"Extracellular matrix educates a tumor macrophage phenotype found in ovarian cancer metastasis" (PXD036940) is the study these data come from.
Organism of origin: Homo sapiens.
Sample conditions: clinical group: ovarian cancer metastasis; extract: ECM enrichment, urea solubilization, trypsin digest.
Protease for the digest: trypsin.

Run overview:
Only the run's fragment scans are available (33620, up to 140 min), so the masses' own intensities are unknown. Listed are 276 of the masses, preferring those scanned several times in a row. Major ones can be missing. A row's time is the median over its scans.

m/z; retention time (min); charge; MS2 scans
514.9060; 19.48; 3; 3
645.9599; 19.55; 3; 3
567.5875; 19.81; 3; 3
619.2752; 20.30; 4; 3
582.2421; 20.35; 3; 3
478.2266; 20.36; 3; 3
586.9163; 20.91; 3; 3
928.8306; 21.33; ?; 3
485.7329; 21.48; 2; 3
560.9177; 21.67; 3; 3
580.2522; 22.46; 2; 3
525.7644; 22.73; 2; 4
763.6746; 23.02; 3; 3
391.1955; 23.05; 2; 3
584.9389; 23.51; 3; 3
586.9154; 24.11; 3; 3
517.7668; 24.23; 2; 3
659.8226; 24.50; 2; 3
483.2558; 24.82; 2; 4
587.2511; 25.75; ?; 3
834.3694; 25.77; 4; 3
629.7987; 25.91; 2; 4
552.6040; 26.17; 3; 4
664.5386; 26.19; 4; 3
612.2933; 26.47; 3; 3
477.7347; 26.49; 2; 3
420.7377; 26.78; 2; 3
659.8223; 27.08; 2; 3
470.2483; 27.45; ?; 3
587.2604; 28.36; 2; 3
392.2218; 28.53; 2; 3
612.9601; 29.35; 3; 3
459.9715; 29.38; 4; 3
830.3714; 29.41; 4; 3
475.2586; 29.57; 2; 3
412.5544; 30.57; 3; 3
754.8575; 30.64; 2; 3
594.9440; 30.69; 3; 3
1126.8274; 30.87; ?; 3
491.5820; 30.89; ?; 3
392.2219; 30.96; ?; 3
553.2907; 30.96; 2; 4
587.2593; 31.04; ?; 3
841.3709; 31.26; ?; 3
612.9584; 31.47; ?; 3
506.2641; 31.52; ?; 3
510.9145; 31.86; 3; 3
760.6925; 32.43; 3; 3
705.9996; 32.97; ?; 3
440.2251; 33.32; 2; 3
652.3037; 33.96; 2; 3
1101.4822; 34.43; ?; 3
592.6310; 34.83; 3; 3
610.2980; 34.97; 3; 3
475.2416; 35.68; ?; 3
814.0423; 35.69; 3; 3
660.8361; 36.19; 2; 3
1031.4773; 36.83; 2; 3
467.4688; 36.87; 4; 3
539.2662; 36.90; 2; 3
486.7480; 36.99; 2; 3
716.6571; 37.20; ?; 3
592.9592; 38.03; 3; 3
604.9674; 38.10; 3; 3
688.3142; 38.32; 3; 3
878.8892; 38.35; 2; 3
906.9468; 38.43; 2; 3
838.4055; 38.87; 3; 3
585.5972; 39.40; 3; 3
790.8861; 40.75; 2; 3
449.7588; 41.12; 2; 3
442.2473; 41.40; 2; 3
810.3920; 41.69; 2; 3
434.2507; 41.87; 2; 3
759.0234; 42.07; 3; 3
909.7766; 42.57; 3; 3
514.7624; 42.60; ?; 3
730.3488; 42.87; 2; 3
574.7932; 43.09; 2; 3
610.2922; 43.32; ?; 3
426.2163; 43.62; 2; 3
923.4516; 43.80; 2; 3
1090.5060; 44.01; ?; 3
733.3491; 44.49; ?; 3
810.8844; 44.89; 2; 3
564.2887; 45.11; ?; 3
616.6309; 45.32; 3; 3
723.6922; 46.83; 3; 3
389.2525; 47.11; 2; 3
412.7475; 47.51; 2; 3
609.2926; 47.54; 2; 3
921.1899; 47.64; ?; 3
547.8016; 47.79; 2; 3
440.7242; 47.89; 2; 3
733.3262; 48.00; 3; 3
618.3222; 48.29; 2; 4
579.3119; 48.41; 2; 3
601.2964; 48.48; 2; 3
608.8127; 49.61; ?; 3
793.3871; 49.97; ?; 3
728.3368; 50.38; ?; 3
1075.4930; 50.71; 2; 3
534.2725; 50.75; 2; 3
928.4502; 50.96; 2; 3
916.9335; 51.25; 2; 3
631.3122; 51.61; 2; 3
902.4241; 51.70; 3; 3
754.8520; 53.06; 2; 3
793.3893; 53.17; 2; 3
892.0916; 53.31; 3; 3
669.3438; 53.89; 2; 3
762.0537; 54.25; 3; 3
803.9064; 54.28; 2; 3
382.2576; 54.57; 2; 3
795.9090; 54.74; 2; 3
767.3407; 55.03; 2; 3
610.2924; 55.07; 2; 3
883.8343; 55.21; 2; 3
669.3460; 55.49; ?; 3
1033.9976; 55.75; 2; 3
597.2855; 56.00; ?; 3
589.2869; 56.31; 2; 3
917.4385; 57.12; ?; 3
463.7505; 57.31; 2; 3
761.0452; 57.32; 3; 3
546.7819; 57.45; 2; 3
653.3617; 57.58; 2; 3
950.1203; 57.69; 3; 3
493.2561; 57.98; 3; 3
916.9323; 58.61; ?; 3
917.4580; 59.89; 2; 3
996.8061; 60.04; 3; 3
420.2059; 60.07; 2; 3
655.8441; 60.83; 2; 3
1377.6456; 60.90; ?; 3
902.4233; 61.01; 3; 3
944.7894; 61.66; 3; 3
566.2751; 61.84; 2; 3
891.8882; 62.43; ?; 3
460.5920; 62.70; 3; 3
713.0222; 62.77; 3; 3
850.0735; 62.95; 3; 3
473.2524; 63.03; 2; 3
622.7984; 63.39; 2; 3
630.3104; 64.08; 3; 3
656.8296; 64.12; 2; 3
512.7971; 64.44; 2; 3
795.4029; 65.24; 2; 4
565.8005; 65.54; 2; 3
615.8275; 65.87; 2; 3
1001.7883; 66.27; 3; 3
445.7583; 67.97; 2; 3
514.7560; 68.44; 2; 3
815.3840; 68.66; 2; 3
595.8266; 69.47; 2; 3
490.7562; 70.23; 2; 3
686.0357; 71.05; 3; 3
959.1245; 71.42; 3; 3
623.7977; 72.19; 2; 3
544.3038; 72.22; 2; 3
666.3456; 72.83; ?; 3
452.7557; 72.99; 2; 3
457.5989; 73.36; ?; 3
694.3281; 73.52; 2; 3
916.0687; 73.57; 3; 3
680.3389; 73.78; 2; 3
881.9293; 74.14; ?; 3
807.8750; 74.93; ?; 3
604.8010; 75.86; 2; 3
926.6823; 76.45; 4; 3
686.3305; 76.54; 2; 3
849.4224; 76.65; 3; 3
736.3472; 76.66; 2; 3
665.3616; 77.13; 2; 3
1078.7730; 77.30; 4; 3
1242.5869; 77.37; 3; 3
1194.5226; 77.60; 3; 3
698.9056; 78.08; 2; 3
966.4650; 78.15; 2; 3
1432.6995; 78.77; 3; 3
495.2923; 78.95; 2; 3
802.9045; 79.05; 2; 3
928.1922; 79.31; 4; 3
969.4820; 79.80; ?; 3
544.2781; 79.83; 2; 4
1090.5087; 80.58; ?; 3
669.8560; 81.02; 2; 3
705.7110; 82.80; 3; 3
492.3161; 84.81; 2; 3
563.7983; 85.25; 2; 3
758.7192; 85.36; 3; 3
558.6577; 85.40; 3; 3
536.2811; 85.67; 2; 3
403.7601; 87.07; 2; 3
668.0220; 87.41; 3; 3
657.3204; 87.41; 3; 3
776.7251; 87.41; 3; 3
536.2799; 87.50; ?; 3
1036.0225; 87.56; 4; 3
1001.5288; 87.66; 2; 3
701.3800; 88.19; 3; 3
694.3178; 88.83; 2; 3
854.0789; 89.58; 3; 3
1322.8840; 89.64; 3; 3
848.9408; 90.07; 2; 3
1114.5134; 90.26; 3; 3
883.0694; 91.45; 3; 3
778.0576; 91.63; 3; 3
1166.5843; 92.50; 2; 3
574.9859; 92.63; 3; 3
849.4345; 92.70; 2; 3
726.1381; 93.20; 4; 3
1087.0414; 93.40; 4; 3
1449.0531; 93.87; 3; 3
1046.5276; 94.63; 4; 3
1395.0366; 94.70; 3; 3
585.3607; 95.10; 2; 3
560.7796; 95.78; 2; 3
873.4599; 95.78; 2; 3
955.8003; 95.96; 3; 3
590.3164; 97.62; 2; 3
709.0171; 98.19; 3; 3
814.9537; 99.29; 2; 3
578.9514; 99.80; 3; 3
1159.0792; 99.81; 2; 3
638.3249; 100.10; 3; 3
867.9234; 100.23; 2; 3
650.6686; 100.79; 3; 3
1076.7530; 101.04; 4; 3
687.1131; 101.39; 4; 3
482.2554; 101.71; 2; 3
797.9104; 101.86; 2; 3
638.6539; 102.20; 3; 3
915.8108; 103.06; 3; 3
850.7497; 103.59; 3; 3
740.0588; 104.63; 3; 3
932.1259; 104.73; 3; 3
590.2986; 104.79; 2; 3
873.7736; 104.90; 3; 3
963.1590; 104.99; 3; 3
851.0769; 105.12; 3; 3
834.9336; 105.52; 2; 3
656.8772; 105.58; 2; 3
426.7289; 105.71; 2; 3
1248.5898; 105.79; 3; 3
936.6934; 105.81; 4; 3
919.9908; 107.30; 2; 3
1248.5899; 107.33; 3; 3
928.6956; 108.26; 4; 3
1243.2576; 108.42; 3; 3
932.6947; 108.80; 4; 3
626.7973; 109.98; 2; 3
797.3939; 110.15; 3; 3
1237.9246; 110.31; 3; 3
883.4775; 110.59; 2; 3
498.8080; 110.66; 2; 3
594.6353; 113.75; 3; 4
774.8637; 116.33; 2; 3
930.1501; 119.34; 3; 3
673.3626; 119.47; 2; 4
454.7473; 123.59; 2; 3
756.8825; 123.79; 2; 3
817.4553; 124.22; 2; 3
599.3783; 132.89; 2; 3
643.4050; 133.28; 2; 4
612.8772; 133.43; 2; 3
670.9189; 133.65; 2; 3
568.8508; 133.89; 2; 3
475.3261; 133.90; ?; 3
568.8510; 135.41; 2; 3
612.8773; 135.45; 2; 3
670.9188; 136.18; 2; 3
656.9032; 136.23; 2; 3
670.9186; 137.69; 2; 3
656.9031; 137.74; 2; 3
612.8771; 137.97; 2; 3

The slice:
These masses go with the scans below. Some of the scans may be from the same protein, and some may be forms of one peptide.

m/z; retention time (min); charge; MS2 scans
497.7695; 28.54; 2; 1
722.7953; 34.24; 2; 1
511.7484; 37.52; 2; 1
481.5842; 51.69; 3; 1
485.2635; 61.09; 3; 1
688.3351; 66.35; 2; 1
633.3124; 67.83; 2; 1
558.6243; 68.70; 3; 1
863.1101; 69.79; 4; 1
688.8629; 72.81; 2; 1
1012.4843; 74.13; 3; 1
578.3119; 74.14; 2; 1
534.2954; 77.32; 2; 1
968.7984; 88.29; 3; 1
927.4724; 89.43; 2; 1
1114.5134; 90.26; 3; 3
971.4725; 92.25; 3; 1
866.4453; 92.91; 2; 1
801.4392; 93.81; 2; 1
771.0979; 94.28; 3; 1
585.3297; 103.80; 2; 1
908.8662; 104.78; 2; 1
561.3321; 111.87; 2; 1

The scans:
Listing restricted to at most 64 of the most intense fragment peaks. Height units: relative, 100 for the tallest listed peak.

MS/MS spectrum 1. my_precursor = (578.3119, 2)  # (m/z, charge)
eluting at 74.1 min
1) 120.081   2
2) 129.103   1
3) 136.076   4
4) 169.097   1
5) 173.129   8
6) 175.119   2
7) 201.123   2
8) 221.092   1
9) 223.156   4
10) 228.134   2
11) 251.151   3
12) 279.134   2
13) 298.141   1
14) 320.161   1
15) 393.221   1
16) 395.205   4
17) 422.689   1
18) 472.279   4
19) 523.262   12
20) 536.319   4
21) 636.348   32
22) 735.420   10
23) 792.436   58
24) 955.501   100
Sequences that fit:
1. SIYGVIQGYR [99%]
Interpreted peaks:
y8	955.501
y7	792.436
y5	636.348
y4	523.262
y6	735.420
a2	173.129
immonium Y	136.076
y3	395.205
y1	175.119
b2	201.123
YGV internal	320.161
YG internal	221.092

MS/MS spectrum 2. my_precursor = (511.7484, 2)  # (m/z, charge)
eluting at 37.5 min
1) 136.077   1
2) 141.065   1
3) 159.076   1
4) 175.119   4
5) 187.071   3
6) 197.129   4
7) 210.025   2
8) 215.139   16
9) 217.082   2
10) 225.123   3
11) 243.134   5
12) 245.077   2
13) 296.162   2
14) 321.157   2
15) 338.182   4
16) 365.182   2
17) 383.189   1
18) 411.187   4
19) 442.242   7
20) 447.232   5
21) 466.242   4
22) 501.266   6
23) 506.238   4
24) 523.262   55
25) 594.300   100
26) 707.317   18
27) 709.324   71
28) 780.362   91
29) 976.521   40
Sequences that fit:
1. ELADAGQYR [99%]
Interpreted peaks:
y5	594.300
y7	780.362
y6	709.324
y4	523.262
a2	215.139
y8²⁺	447.232
b2	243.134
y2	338.182
b4-H2O	411.187
y3	466.242
y1	175.119
y4-NH3	506.238
b2-H2O	225.123
AD internal	187.071
y2-NH3	321.157
b3-H2O	296.162
AD-CO internal	159.076
immonium Y	136.077

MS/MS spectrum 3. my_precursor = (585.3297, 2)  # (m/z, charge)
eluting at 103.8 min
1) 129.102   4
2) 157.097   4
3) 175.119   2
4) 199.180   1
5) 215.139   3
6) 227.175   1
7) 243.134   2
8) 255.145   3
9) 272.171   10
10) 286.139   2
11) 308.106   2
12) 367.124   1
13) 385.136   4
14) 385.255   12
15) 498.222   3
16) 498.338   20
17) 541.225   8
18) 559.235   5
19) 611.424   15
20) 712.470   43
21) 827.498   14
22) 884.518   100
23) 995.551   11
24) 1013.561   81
Sequences that fit:
1. [Carbamyl]-LEGDTLIIPR [90%]
Interpreted peaks:
y8	884.518
y9	1013.561
y6	712.470
y4	498.338
y5	611.424
y7	827.498
y3	385.255
y2	272.171
b5-H2O	541.225
b5	559.235
a1	129.102
b1	157.097
TL internal	215.139
y2-NH3	255.145
b2	286.139
y1	175.119
LI internal	227.175
LI-CO internal	199.180

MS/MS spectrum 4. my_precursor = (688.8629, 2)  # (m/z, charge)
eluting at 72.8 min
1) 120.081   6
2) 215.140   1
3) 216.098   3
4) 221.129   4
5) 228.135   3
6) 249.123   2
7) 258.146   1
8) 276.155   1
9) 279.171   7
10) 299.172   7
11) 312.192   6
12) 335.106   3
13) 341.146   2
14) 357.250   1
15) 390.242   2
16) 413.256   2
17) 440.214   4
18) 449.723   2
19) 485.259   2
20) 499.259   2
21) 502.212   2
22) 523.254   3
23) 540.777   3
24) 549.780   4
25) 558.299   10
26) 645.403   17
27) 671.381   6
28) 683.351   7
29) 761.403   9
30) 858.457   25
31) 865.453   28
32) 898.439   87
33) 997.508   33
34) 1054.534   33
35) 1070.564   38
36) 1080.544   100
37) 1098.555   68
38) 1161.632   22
Sequences that fit:
1. SQSVRPGADVTFI [75%]
Interpreted peaks:
b11-H2O	1080.544
b9	898.439
b11	1098.555
a11	1070.564
b10	997.508
y11	1161.632
b5	558.299
y2	279.171
immonium F	120.081
b11²⁺	549.780
PGADV internal	440.214
TF-CO internal	221.129
b11-H2O²⁺	540.777
b2	216.098
TF internal	249.123
b10²⁺	499.259
PGAD internal	341.146
b9²⁺	449.723

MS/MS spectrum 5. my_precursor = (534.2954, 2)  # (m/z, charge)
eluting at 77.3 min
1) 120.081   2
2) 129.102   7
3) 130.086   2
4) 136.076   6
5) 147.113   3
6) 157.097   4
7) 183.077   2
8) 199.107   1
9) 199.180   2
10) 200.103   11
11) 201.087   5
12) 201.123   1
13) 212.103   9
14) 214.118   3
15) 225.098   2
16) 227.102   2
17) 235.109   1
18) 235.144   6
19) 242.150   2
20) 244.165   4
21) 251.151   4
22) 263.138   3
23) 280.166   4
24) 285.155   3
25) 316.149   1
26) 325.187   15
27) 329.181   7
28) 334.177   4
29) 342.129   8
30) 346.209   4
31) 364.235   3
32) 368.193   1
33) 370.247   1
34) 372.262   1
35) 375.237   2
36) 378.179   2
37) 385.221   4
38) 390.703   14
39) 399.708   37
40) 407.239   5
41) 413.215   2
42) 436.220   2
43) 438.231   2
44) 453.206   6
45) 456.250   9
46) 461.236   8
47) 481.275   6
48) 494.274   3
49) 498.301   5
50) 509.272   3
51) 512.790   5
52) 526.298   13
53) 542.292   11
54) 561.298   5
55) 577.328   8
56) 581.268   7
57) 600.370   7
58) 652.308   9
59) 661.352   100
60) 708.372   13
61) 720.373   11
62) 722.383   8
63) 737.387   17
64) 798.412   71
Sequences that fit:
1. [Carbamyl]-LLHSLDQAK [85%]
Interpreted peaks:
y6	661.352
y7	798.412
y7²⁺	399.708
y7-H2O²⁺	390.703
QA internal	200.103
y8²⁺	456.250
y4	461.236
b6	722.383
a1	129.102
y3-NH3	329.181
HSLD internal	453.206
b3	407.239
y3	346.209
b1	157.097
LH internal	251.151
b4	494.274
y1	147.113
y1-NH3	130.086
HS internal	225.098
y2-NH3	201.123
SLD internal	316.149

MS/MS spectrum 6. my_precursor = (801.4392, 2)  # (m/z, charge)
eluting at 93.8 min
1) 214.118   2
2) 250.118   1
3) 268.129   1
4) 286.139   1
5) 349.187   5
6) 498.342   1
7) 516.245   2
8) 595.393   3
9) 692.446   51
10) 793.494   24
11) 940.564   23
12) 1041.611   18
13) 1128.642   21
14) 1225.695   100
Sequences that fit:
1. VGGYPSTFTPPPLLR [99%]
Interpreted peaks:
y11	1225.695
y6	692.446
y7	793.494
y8	940.564
y10	1128.642
y9	1041.611
y5	595.393
b3	214.118
y4	498.342
PST-H2O internal	268.129
PST internal	286.139

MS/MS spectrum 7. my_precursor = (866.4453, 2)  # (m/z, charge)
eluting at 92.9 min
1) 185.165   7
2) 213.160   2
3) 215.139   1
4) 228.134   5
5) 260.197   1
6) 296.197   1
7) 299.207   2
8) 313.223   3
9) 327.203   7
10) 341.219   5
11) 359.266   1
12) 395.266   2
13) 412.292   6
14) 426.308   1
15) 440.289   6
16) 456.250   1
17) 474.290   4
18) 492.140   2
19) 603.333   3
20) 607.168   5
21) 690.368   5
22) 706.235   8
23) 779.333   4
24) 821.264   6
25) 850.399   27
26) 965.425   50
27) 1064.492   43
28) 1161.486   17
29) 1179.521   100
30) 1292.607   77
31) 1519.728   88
Sequences that fit:
1. VIGGLLDVDC[Carbamidomethyl]SEDVIK [99%]
Interpreted peaks:
y10	1179.521
y14	1519.728
y11	1292.607
y8	965.425
y9	1064.492
y7	850.399
b4	327.203
a2	185.165
b5	440.289
a5	412.292
y6	690.368
IGGL internal	341.219
IGG internal	228.134
y4	474.290
y5	603.333
DC[Carbamidomethyl]SE internal	492.140
a4	299.207
b2	213.160
y2	260.197
y3	359.266

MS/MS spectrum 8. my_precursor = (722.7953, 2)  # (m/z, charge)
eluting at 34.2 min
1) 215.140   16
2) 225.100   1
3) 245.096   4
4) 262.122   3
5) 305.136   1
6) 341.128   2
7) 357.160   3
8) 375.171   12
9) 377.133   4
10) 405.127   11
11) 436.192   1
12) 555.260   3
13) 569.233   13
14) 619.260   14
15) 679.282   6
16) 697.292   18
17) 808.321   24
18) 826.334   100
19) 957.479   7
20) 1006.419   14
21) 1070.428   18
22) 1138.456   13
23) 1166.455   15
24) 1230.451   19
Sequences that fit:
1. HSQTDQEP[Oxidation]MC[Carbamidomethyl]PV [60%]
2. HSQTDQEPM[Oxidation]C[Carbamidomethyl]PV [40%]
Too few site-determining ions to place the modification firmly.
Interpreted peaks (first sequence):
b7	826.334
b7-H2O	808.321
b10	1230.451
b9	1070.428
b6	697.292
y2	215.140
y5	619.260
b5	569.233
y3	375.171
P[Oxidation]MC[Carbamidomethyl] internal	405.127
b6-H2O	679.282
P[Oxidation]M internal	245.096
y3-H2O	357.160
b2	225.100
b4-H2O	436.192

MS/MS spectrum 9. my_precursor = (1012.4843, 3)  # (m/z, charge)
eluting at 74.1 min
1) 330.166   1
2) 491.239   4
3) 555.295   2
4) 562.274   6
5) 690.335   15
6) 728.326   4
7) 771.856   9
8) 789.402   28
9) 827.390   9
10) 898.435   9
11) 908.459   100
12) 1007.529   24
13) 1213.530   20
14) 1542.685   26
Sequences that fit:
1. IESSSSHVAEGETLDLNC[Carbamidomethyl]VVPGQAHAQVT [90%]
Interpreted peaks:
y9	908.459
b15	1542.685
y10	1007.529
b12	1213.530
b15²⁺	771.856
b8	827.390
b9	898.435
PGQAHA internal	562.274
b7	728.326
PGQAH internal	491.239
y5	555.295
b3	330.166

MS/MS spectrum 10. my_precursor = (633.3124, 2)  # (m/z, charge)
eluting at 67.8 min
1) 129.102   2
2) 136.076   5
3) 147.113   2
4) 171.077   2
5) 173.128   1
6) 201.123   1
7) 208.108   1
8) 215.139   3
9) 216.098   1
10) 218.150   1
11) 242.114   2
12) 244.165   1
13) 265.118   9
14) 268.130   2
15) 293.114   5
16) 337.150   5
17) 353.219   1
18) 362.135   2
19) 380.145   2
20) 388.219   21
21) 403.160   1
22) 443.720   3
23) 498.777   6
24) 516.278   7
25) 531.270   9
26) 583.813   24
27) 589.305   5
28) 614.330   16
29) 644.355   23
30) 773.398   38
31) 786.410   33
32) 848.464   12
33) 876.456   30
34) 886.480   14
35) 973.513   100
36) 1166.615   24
Sequences that fit:
1. YESLELC[Carbamidomethyl]RPV [99%]
Interpreted peaks:
y8	973.513
y6	773.398
y5	644.355
y7	886.480
a2	265.118
y4	531.270
immonium Y	136.076
b2	293.114
y2	215.139
b3	380.145
b3-H2O	362.135
SL internal	201.123
SL-CO internal	173.128

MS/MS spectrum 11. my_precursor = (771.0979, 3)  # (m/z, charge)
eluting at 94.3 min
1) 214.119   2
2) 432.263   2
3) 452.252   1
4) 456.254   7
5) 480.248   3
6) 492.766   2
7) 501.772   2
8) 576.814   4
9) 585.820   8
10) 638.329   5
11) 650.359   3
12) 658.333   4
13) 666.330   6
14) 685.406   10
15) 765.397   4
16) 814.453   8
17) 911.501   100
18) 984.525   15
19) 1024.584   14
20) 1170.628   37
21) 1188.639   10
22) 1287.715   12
Sequences that fit:
1. VNLSVHGPPTVSVLPEGPVWVK [90%]
Interpreted peaks:
y8	911.501
b12-H2O	1170.628
b10-H2O	984.525
y9	1024.584
b13	1287.715
y6	685.406
b12	1188.639
b12-H2O²⁺	585.820
y7	814.453
y8²⁺	456.254
PEGPVW internal	666.330
PEGPV internal	480.248
b6	650.359
b10-H2O²⁺	492.766
y3	432.263
b10²⁺	501.772
b2	214.119

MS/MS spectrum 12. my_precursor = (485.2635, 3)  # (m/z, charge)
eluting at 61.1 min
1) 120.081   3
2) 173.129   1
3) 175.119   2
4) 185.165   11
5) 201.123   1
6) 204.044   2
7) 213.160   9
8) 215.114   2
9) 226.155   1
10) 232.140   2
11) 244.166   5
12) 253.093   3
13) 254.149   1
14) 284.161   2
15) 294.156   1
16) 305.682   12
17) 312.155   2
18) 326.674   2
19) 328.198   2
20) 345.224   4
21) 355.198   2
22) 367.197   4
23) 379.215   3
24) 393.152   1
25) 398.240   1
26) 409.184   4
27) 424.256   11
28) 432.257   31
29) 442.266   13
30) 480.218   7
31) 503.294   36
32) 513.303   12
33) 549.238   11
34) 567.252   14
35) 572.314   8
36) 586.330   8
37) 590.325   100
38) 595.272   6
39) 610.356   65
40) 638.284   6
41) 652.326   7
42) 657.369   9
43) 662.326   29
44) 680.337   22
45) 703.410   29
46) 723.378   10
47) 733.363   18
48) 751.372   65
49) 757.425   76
Sequences that fit:
1. GVHN[Deamidated]ASLALSASIGR [99%]
Interpreted peaks:
y6	590.325
y8-NH3	757.425
b8	751.372
y5	503.294
y4	432.257
b7-H2O	662.326
y7	703.410
b7	680.337
b8-H2O	733.363
b6	567.252
b6-H2O	549.238
a8	723.378
y6-H2O	572.314
b5	480.218
y3	345.224
b4	409.184
y8-NH3²⁺	379.215
HN[Deamidated] internal	253.093
y2	232.140
y1	175.119
y3-NH3	328.198
y2-NH3	215.114
SL-CO internal	173.129
SL internal	201.123
b3	294.156

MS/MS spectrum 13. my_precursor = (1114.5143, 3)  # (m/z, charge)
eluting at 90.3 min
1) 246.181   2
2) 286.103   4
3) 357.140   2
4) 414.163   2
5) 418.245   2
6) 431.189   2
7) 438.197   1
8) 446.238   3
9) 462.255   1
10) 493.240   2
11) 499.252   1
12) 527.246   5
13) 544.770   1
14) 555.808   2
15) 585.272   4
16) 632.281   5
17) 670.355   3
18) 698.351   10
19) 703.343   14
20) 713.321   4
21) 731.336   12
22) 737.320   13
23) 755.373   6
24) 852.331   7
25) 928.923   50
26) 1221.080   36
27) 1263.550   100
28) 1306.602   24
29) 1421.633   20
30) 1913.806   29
Sequences that fit:
1. GFP[Oxidation]GDAGLP[Oxidation]GPP[Oxidation]GFLGPP[Oxidation]GPAGTP[Oxidation]GQIDC[Carbamidomethyl]DTDVK [30%]
Interpreted peaks:
y11	1263.550
y18²⁺	928.923
y24²⁺	1221.080
y13	1421.633
a8	703.343
y6	737.320
b8	731.336
y7	852.331
y11²⁺	632.281
P[Oxidation]GQID internal	527.246
P[Oxidation]GD internal	286.103
b8-H2O	713.321
P[Oxidation]GPP[Oxidation]GF internal	585.272
P[Oxidation]GDAG internal	414.163
y2	246.181
P[Oxidation]GDA internal	357.140
PP[Oxidation]GPAG internal	493.240
P[Oxidation]GPP[Oxidation]G internal	438.197
y4	462.255

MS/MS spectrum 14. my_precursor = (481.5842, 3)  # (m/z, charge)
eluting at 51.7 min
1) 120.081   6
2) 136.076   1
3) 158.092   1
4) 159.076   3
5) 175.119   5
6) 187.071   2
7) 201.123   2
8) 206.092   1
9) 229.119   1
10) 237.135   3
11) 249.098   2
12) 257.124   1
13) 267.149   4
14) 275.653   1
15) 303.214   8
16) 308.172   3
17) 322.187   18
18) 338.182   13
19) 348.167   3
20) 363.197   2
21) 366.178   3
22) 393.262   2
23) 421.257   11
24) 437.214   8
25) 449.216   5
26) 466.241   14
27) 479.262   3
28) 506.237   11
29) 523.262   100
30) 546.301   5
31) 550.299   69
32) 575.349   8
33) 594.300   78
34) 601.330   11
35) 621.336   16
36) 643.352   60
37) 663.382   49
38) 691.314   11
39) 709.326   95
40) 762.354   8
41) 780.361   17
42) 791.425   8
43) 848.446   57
Against scan 2, this peptide measures about 420.25 Da heavier. Shared peaks include that scan's y1, y2, y3, y4, y5, y6 and y7. Moved by the same mass: scan 2's b2 to 663.382 (b6 here).
Sequences that fit:
1. IAHVELADAGQYR [99%]
Interpreted peaks:
y4	523.262
y6	709.326
y5	594.300
b5	550.299
b6	663.382
b3	322.187
y7	780.361
y3	466.241
y2	338.182
y6-H2O	691.314
y4-NH3	506.237
b4	421.257
AHVE internal	437.214
y7-H2O	762.354
y1	175.119
y3-NH3	449.216
AD-CO internal	159.076
HVEL internal	479.262
HVE-H2O internal	348.167
AHV internal	308.172
HVE internal	366.178
HV internal	237.135
AD internal	187.071
a4	393.262
VE-CO internal	201.123
immonium Y	136.076
VE internal	229.119
b5²⁺	275.653
AGQ internal	257.124
y1-NH3	158.092

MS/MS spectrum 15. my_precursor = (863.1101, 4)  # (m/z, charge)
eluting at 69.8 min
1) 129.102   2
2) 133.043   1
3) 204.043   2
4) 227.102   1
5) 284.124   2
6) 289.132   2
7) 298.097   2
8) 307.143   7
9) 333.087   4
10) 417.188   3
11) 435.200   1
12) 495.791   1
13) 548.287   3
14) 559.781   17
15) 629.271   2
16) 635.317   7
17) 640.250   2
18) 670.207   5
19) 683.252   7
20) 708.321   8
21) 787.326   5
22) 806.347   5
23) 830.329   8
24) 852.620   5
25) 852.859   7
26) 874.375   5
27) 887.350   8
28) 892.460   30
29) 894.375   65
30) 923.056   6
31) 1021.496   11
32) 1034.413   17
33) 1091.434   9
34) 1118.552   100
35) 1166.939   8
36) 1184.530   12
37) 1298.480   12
Sequences that fit:
1. [Carbamyl]-C[Carbamidomethyl]EVNHFGFGPEGC[Carbamidomethyl]KPC[Carbamidomethyl]DC[Carbamidomethyl]HPEGSLSLQC[Carbamidomethyl]K [90%]
Interpreted peaks:
y10	1118.552
y15²⁺	894.375
y8	892.460
b8	1034.413
y10²⁺	559.781
y9	1021.496
b9	1091.434
y12²⁺	708.321
b7	887.350
b6	830.329
y2	307.143
y5	635.317
b5	683.252
y24³⁺	923.056
PC[Carbamidomethyl]DC[Carbamidomethyl]H internal	670.207
b2	333.087
y3-H2O	417.188
y4	548.287
y2-H2O	289.132
b1	204.043
GPE internal	284.124
C[Carbamidomethyl]H internal	298.097
y1-H2O	129.102
immonium C(cam)	133.043
PE internal	227.102
y3	435.200

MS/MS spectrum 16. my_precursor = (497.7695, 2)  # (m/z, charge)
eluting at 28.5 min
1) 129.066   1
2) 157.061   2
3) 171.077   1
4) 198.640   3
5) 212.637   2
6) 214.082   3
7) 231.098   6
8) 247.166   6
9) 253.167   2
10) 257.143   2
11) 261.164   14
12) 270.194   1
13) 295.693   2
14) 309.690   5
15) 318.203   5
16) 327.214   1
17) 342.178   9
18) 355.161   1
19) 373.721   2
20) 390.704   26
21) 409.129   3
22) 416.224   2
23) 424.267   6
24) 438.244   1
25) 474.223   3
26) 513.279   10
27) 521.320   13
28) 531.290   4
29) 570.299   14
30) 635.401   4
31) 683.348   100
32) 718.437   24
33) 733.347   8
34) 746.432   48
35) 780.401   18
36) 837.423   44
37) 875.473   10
Sequences that fit:
1. LRGPPPQET [99%]
Interpreted peaks:
b7	746.432
a7	718.437
b5²⁺	261.164
b5	521.320
b8	875.473
b4	424.267
y2-H2O	231.098
b6²⁺	309.690
y4	474.223
b4²⁺	212.637
b7²⁺	373.721
b2-NH3	253.167
PQE internal	355.161
b8²⁺	438.244
b3	327.214
b2	270.194

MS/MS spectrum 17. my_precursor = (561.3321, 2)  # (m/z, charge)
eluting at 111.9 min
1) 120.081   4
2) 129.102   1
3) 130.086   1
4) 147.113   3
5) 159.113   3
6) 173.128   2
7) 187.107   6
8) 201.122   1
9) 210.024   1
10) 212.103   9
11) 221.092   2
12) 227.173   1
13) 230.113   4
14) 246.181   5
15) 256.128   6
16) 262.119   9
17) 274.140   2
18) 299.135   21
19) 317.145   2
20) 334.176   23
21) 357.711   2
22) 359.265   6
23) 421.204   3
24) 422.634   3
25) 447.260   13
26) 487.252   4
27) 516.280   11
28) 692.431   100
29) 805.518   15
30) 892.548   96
Sequences that fit:
1. [Carbamyl]-SVSIGYLLVK [85%]
Interpreted peaks:
y6	692.431
y8	892.548
IGY internal	334.176
b3-H2O	299.135
y7	805.518
IGYL internal	447.260
b2-H2O	212.103
VS internal	187.107
y3	359.265
y2	246.181
b2	230.113
b5	487.252
VS-CO internal	159.113
SIGY internal	421.204
y1	147.113
b3	317.145
SI-CO internal	173.128
GY internal	221.092
SI internal	201.122
y1-H2O	129.102
LL internal	227.173
y1-NH3	130.086

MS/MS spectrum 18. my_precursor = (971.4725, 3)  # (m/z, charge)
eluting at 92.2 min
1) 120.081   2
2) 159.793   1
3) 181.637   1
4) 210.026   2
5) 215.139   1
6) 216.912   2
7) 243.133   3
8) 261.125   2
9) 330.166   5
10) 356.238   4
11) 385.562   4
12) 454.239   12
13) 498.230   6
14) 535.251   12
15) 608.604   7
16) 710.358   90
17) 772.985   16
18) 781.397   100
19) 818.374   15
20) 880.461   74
Sequences that fit:
1. IESSSSQVAEGQTLDLNC[Carbamidomethyl]LVAGQAHAQV [90%]
Interpreted peaks:
y8	781.397
y7	710.358
y9	880.461
b8	818.374
y4	454.239
b3	330.166
b2	243.133
a2	215.139

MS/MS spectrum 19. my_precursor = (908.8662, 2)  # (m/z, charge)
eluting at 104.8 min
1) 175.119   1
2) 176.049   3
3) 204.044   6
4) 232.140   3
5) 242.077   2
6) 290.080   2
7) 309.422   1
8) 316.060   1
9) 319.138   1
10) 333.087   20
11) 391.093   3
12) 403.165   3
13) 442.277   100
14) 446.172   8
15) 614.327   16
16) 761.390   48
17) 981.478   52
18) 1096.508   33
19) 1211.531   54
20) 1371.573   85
Sequences that fit:
1. [Carbamyl]-C[Carbamidomethyl]ELC[Carbamidomethyl]DDGYFGDPLGR [90%]
Interpreted peaks:
y4	442.277
y12	1371.573
y11	1211.531
y9	981.478
y7	761.390
y10	1096.508
b2	333.087
y6	614.327
b3	446.172
b1	204.044
y2	232.140
C[Carbamidomethyl]DD internal	391.093
ELC[Carbamidomethyl] internal	403.165
a1	176.049
y1	175.119

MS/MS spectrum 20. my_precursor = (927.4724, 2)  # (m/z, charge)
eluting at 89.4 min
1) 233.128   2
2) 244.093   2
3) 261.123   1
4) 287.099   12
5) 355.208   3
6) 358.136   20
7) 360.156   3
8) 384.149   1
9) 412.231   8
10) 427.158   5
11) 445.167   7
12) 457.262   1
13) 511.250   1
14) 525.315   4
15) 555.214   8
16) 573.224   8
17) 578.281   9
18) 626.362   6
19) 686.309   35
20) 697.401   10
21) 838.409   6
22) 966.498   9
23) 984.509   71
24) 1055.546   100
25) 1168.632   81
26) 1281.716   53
Sequences that fit:
1. [Carbamyl]-DQASQLLAGTEATLGHAK [90%]
Interpreted peaks:
y11	1055.546
y12	1168.632
y10	984.509
y13	1281.716
b6	686.309
b3	358.136
b2	287.099
y7	697.401
y10-H2O	966.498
b5-H2O	555.214
b5	573.224
y4	412.231
b4	445.167
y6	626.362
b4-H2O	427.158
y5	525.315
y3	355.208

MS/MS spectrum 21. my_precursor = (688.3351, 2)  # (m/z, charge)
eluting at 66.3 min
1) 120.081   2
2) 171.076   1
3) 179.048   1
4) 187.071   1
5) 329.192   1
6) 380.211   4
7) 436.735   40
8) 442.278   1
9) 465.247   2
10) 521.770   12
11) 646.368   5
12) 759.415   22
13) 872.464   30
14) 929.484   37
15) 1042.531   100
Sequences that fit:
1. EGFP[Oxidation]GP[Oxidation]P[Oxidation]GFIGPR [90%]
Interpreted peaks:
y10	1042.531
y8²⁺	436.735
y9	929.484
y8	872.464
y7	759.415
y10²⁺	521.770
y6	646.368
y7²⁺	380.211
immonium F	120.081
y9²⁺	465.247
y3	329.192
b2	187.071
y4	442.278
P[Oxidation]G internal	171.076

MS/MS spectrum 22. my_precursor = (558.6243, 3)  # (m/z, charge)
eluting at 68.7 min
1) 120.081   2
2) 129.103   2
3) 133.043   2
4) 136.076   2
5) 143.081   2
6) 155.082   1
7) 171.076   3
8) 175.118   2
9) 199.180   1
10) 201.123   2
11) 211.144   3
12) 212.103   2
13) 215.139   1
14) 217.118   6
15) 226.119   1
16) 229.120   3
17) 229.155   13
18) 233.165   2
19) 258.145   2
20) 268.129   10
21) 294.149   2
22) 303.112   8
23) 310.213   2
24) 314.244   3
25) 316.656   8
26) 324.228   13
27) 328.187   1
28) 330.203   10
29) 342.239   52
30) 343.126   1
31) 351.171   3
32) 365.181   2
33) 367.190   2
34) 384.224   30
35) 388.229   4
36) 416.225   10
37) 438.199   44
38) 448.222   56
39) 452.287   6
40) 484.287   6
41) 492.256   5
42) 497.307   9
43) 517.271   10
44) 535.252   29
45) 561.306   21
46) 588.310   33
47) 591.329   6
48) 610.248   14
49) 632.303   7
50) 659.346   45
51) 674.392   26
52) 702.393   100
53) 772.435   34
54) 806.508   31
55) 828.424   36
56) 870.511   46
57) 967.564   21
Sequences that fit:
1. GDP[Oxidation]GPP[Oxidation]GPPPVILPGM[Oxidation]K [65%]
2. GDP[Oxidation]GPP[Oxidation]GPPPVILP[Oxidation]GMK [5%]
Too few site-determining ions to place the modification firmly.
Interpreted peaks (first sequence):
y4	448.222
y8	870.511
P[Oxidation]GPP[Oxidation]G internal	438.199
y4-CH4SO	384.224
P[Oxidation]GPP[Oxidation]GP internal	535.252
y6	674.392
y9	967.564
y5	561.306
b7	610.248
ILP internal	324.228
P[Oxidation]GP internal	268.129
y5-CH4SO	497.307
y9-CH4SO²⁺	452.287
y9²⁺	484.287
y3	351.171
PVI internal	310.213
PP[Oxidation]GP internal	365.181
y1-H2O	129.103
y2	294.149
b4	343.126

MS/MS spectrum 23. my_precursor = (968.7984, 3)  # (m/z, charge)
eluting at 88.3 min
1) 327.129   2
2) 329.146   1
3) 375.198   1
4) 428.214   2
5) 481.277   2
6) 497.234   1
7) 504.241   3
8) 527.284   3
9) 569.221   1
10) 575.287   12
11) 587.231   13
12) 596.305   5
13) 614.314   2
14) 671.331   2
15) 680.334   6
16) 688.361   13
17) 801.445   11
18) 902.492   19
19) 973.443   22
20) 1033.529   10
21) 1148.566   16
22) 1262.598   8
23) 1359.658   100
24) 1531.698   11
Sequences that fit:
1. VAAAN[Deamidated]VSVTQPESTGDPNNM[Oxidation]TLLAEEAR selected as M+2 [90%]
Interpreted peaks:
y8	902.492
PESTGD internal	587.231
y6	688.361
y7	801.445
b7-H2O	596.305
y4	504.241
b6	527.284
b5	428.214
b7	614.314
y6-NH3	671.331
DPN internal	327.129
AAAN[Deamidated] internal	329.146
y3	375.198

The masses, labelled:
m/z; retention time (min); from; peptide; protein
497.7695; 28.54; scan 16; LRGPPPQET; MYH11
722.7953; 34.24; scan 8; HSQTDQEP[Oxidation]MC[Carbamidomethyl]PV (site uncertain); COL4A2
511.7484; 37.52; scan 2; ELADAGQYR; HSPG2
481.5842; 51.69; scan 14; IAHVELADAGQYR; HSPG2
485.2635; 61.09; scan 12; GVHN[Deamidated]ASLALSASIGR; LAMA5
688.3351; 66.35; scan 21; EGFP[Oxidation]GP[Oxidation]P[Oxidation]GFIGPR; COL4A2
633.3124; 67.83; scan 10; YESLELC[Carbamidomethyl]RPV; CLTC
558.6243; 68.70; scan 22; GDP[Oxidation]GPP[Oxidation]GPPPVILPGM[Oxidation]K (uncertain); COL4A2, if the peptide is right
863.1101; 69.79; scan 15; [Carbamyl]-C[Carbamidomethyl]EVNHFGFGPEGC[Carbamidomethyl]KPC[Carbamidomethyl]DC[Carbamidomethyl]HPEGSLSLQC[Carbamidomethyl]K; LAMC1
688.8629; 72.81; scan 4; SQSVRPGADVTFI (uncertain); HSPG2, if the peptide is right
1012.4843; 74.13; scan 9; IESSSSHVAEGETLDLNC[Carbamidomethyl]VVPGQAHAQVT; HSPG2
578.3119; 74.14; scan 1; SIYGVIQGYR; TNC
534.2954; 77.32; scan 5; [Carbamyl]-LLHSLDQAK; LAMA5
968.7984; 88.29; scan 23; VAAAN[Deamidated]VSVTQPESTGDPNNM[Oxidation]TLLAEEAR selected as M+2; LAMC1
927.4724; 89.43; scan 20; [Carbamyl]-DQASQLLAGTEATLGHAK; LAMA5
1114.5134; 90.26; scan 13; GFP[Oxidation]GDAGLP[Oxidation]GPP[Oxidation]GFLGPP[Oxidation]GPAGTP[Oxidation]GQIDC[Carbamidomethyl]DTDVK (only a guess); COL4A2, if the peptide is right
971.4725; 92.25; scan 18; IESSSSQVAEGQTLDLNC[Carbamidomethyl]LVAGQAHAQV; HSPG2
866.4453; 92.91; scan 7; VIGGLLDVDC[Carbamidomethyl]SEDVIK; CLTC
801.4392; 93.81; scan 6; VGGYPSTFTPPPLLR; LAMA5
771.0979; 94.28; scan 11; VNLSVHGPPTVSVLPEGPVWVK; HSPG2
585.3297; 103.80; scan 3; [Carbamyl]-LEGDTLIIPR; HSPG2
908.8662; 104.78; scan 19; [Carbamyl]-C[Carbamidomethyl]ELC[Carbamidomethyl]DDGYFGDPLGR; LAMC1
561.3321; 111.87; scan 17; [Carbamyl]-SVSIGYLLVK; COL4A2

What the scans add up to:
- Scans 2, 3, 9, 11, 14 and 18: 6 peptides of Basement membrane-specific heparan sulfate proteoglycan core protein (HSPG2, P98160). These scans cover residues 2441-2468, 2731-2759, 3104-3125, 3258-3267 and 3542-3554 of its 4391 residues. Scan 4 may belong here too.
- Scans 5, 6, 12 and 20: 4 peptides of Laminin subunit alpha-5 (LAMA5, O15230). These scans cover residues 2259-2276, 2443-2451, 2704-2718 and 2878-2892 of its 3695 residues.
- Scans 7 and 10: 2 peptides of Clathrin heavy chain 1 (CLTC, Q00610). These scans cover residues 430-439 and 815-830 of its 1675 residues.
- Scans 8, 17 and 21: 3 peptides of Collagen alpha-2(IV) chain (COL4A2, P08572). These scans cover residues 728-740 and 1485-1506 of its 1712 residues. Scans 13 and 22 may belong here too.
- Scans 15, 19 and 23: 3 peptides of Laminin subunit gamma-1 (LAMC1, P11047). These scans cover residues 804-818, 968-996 and 1157-1184 of its 1609 residues.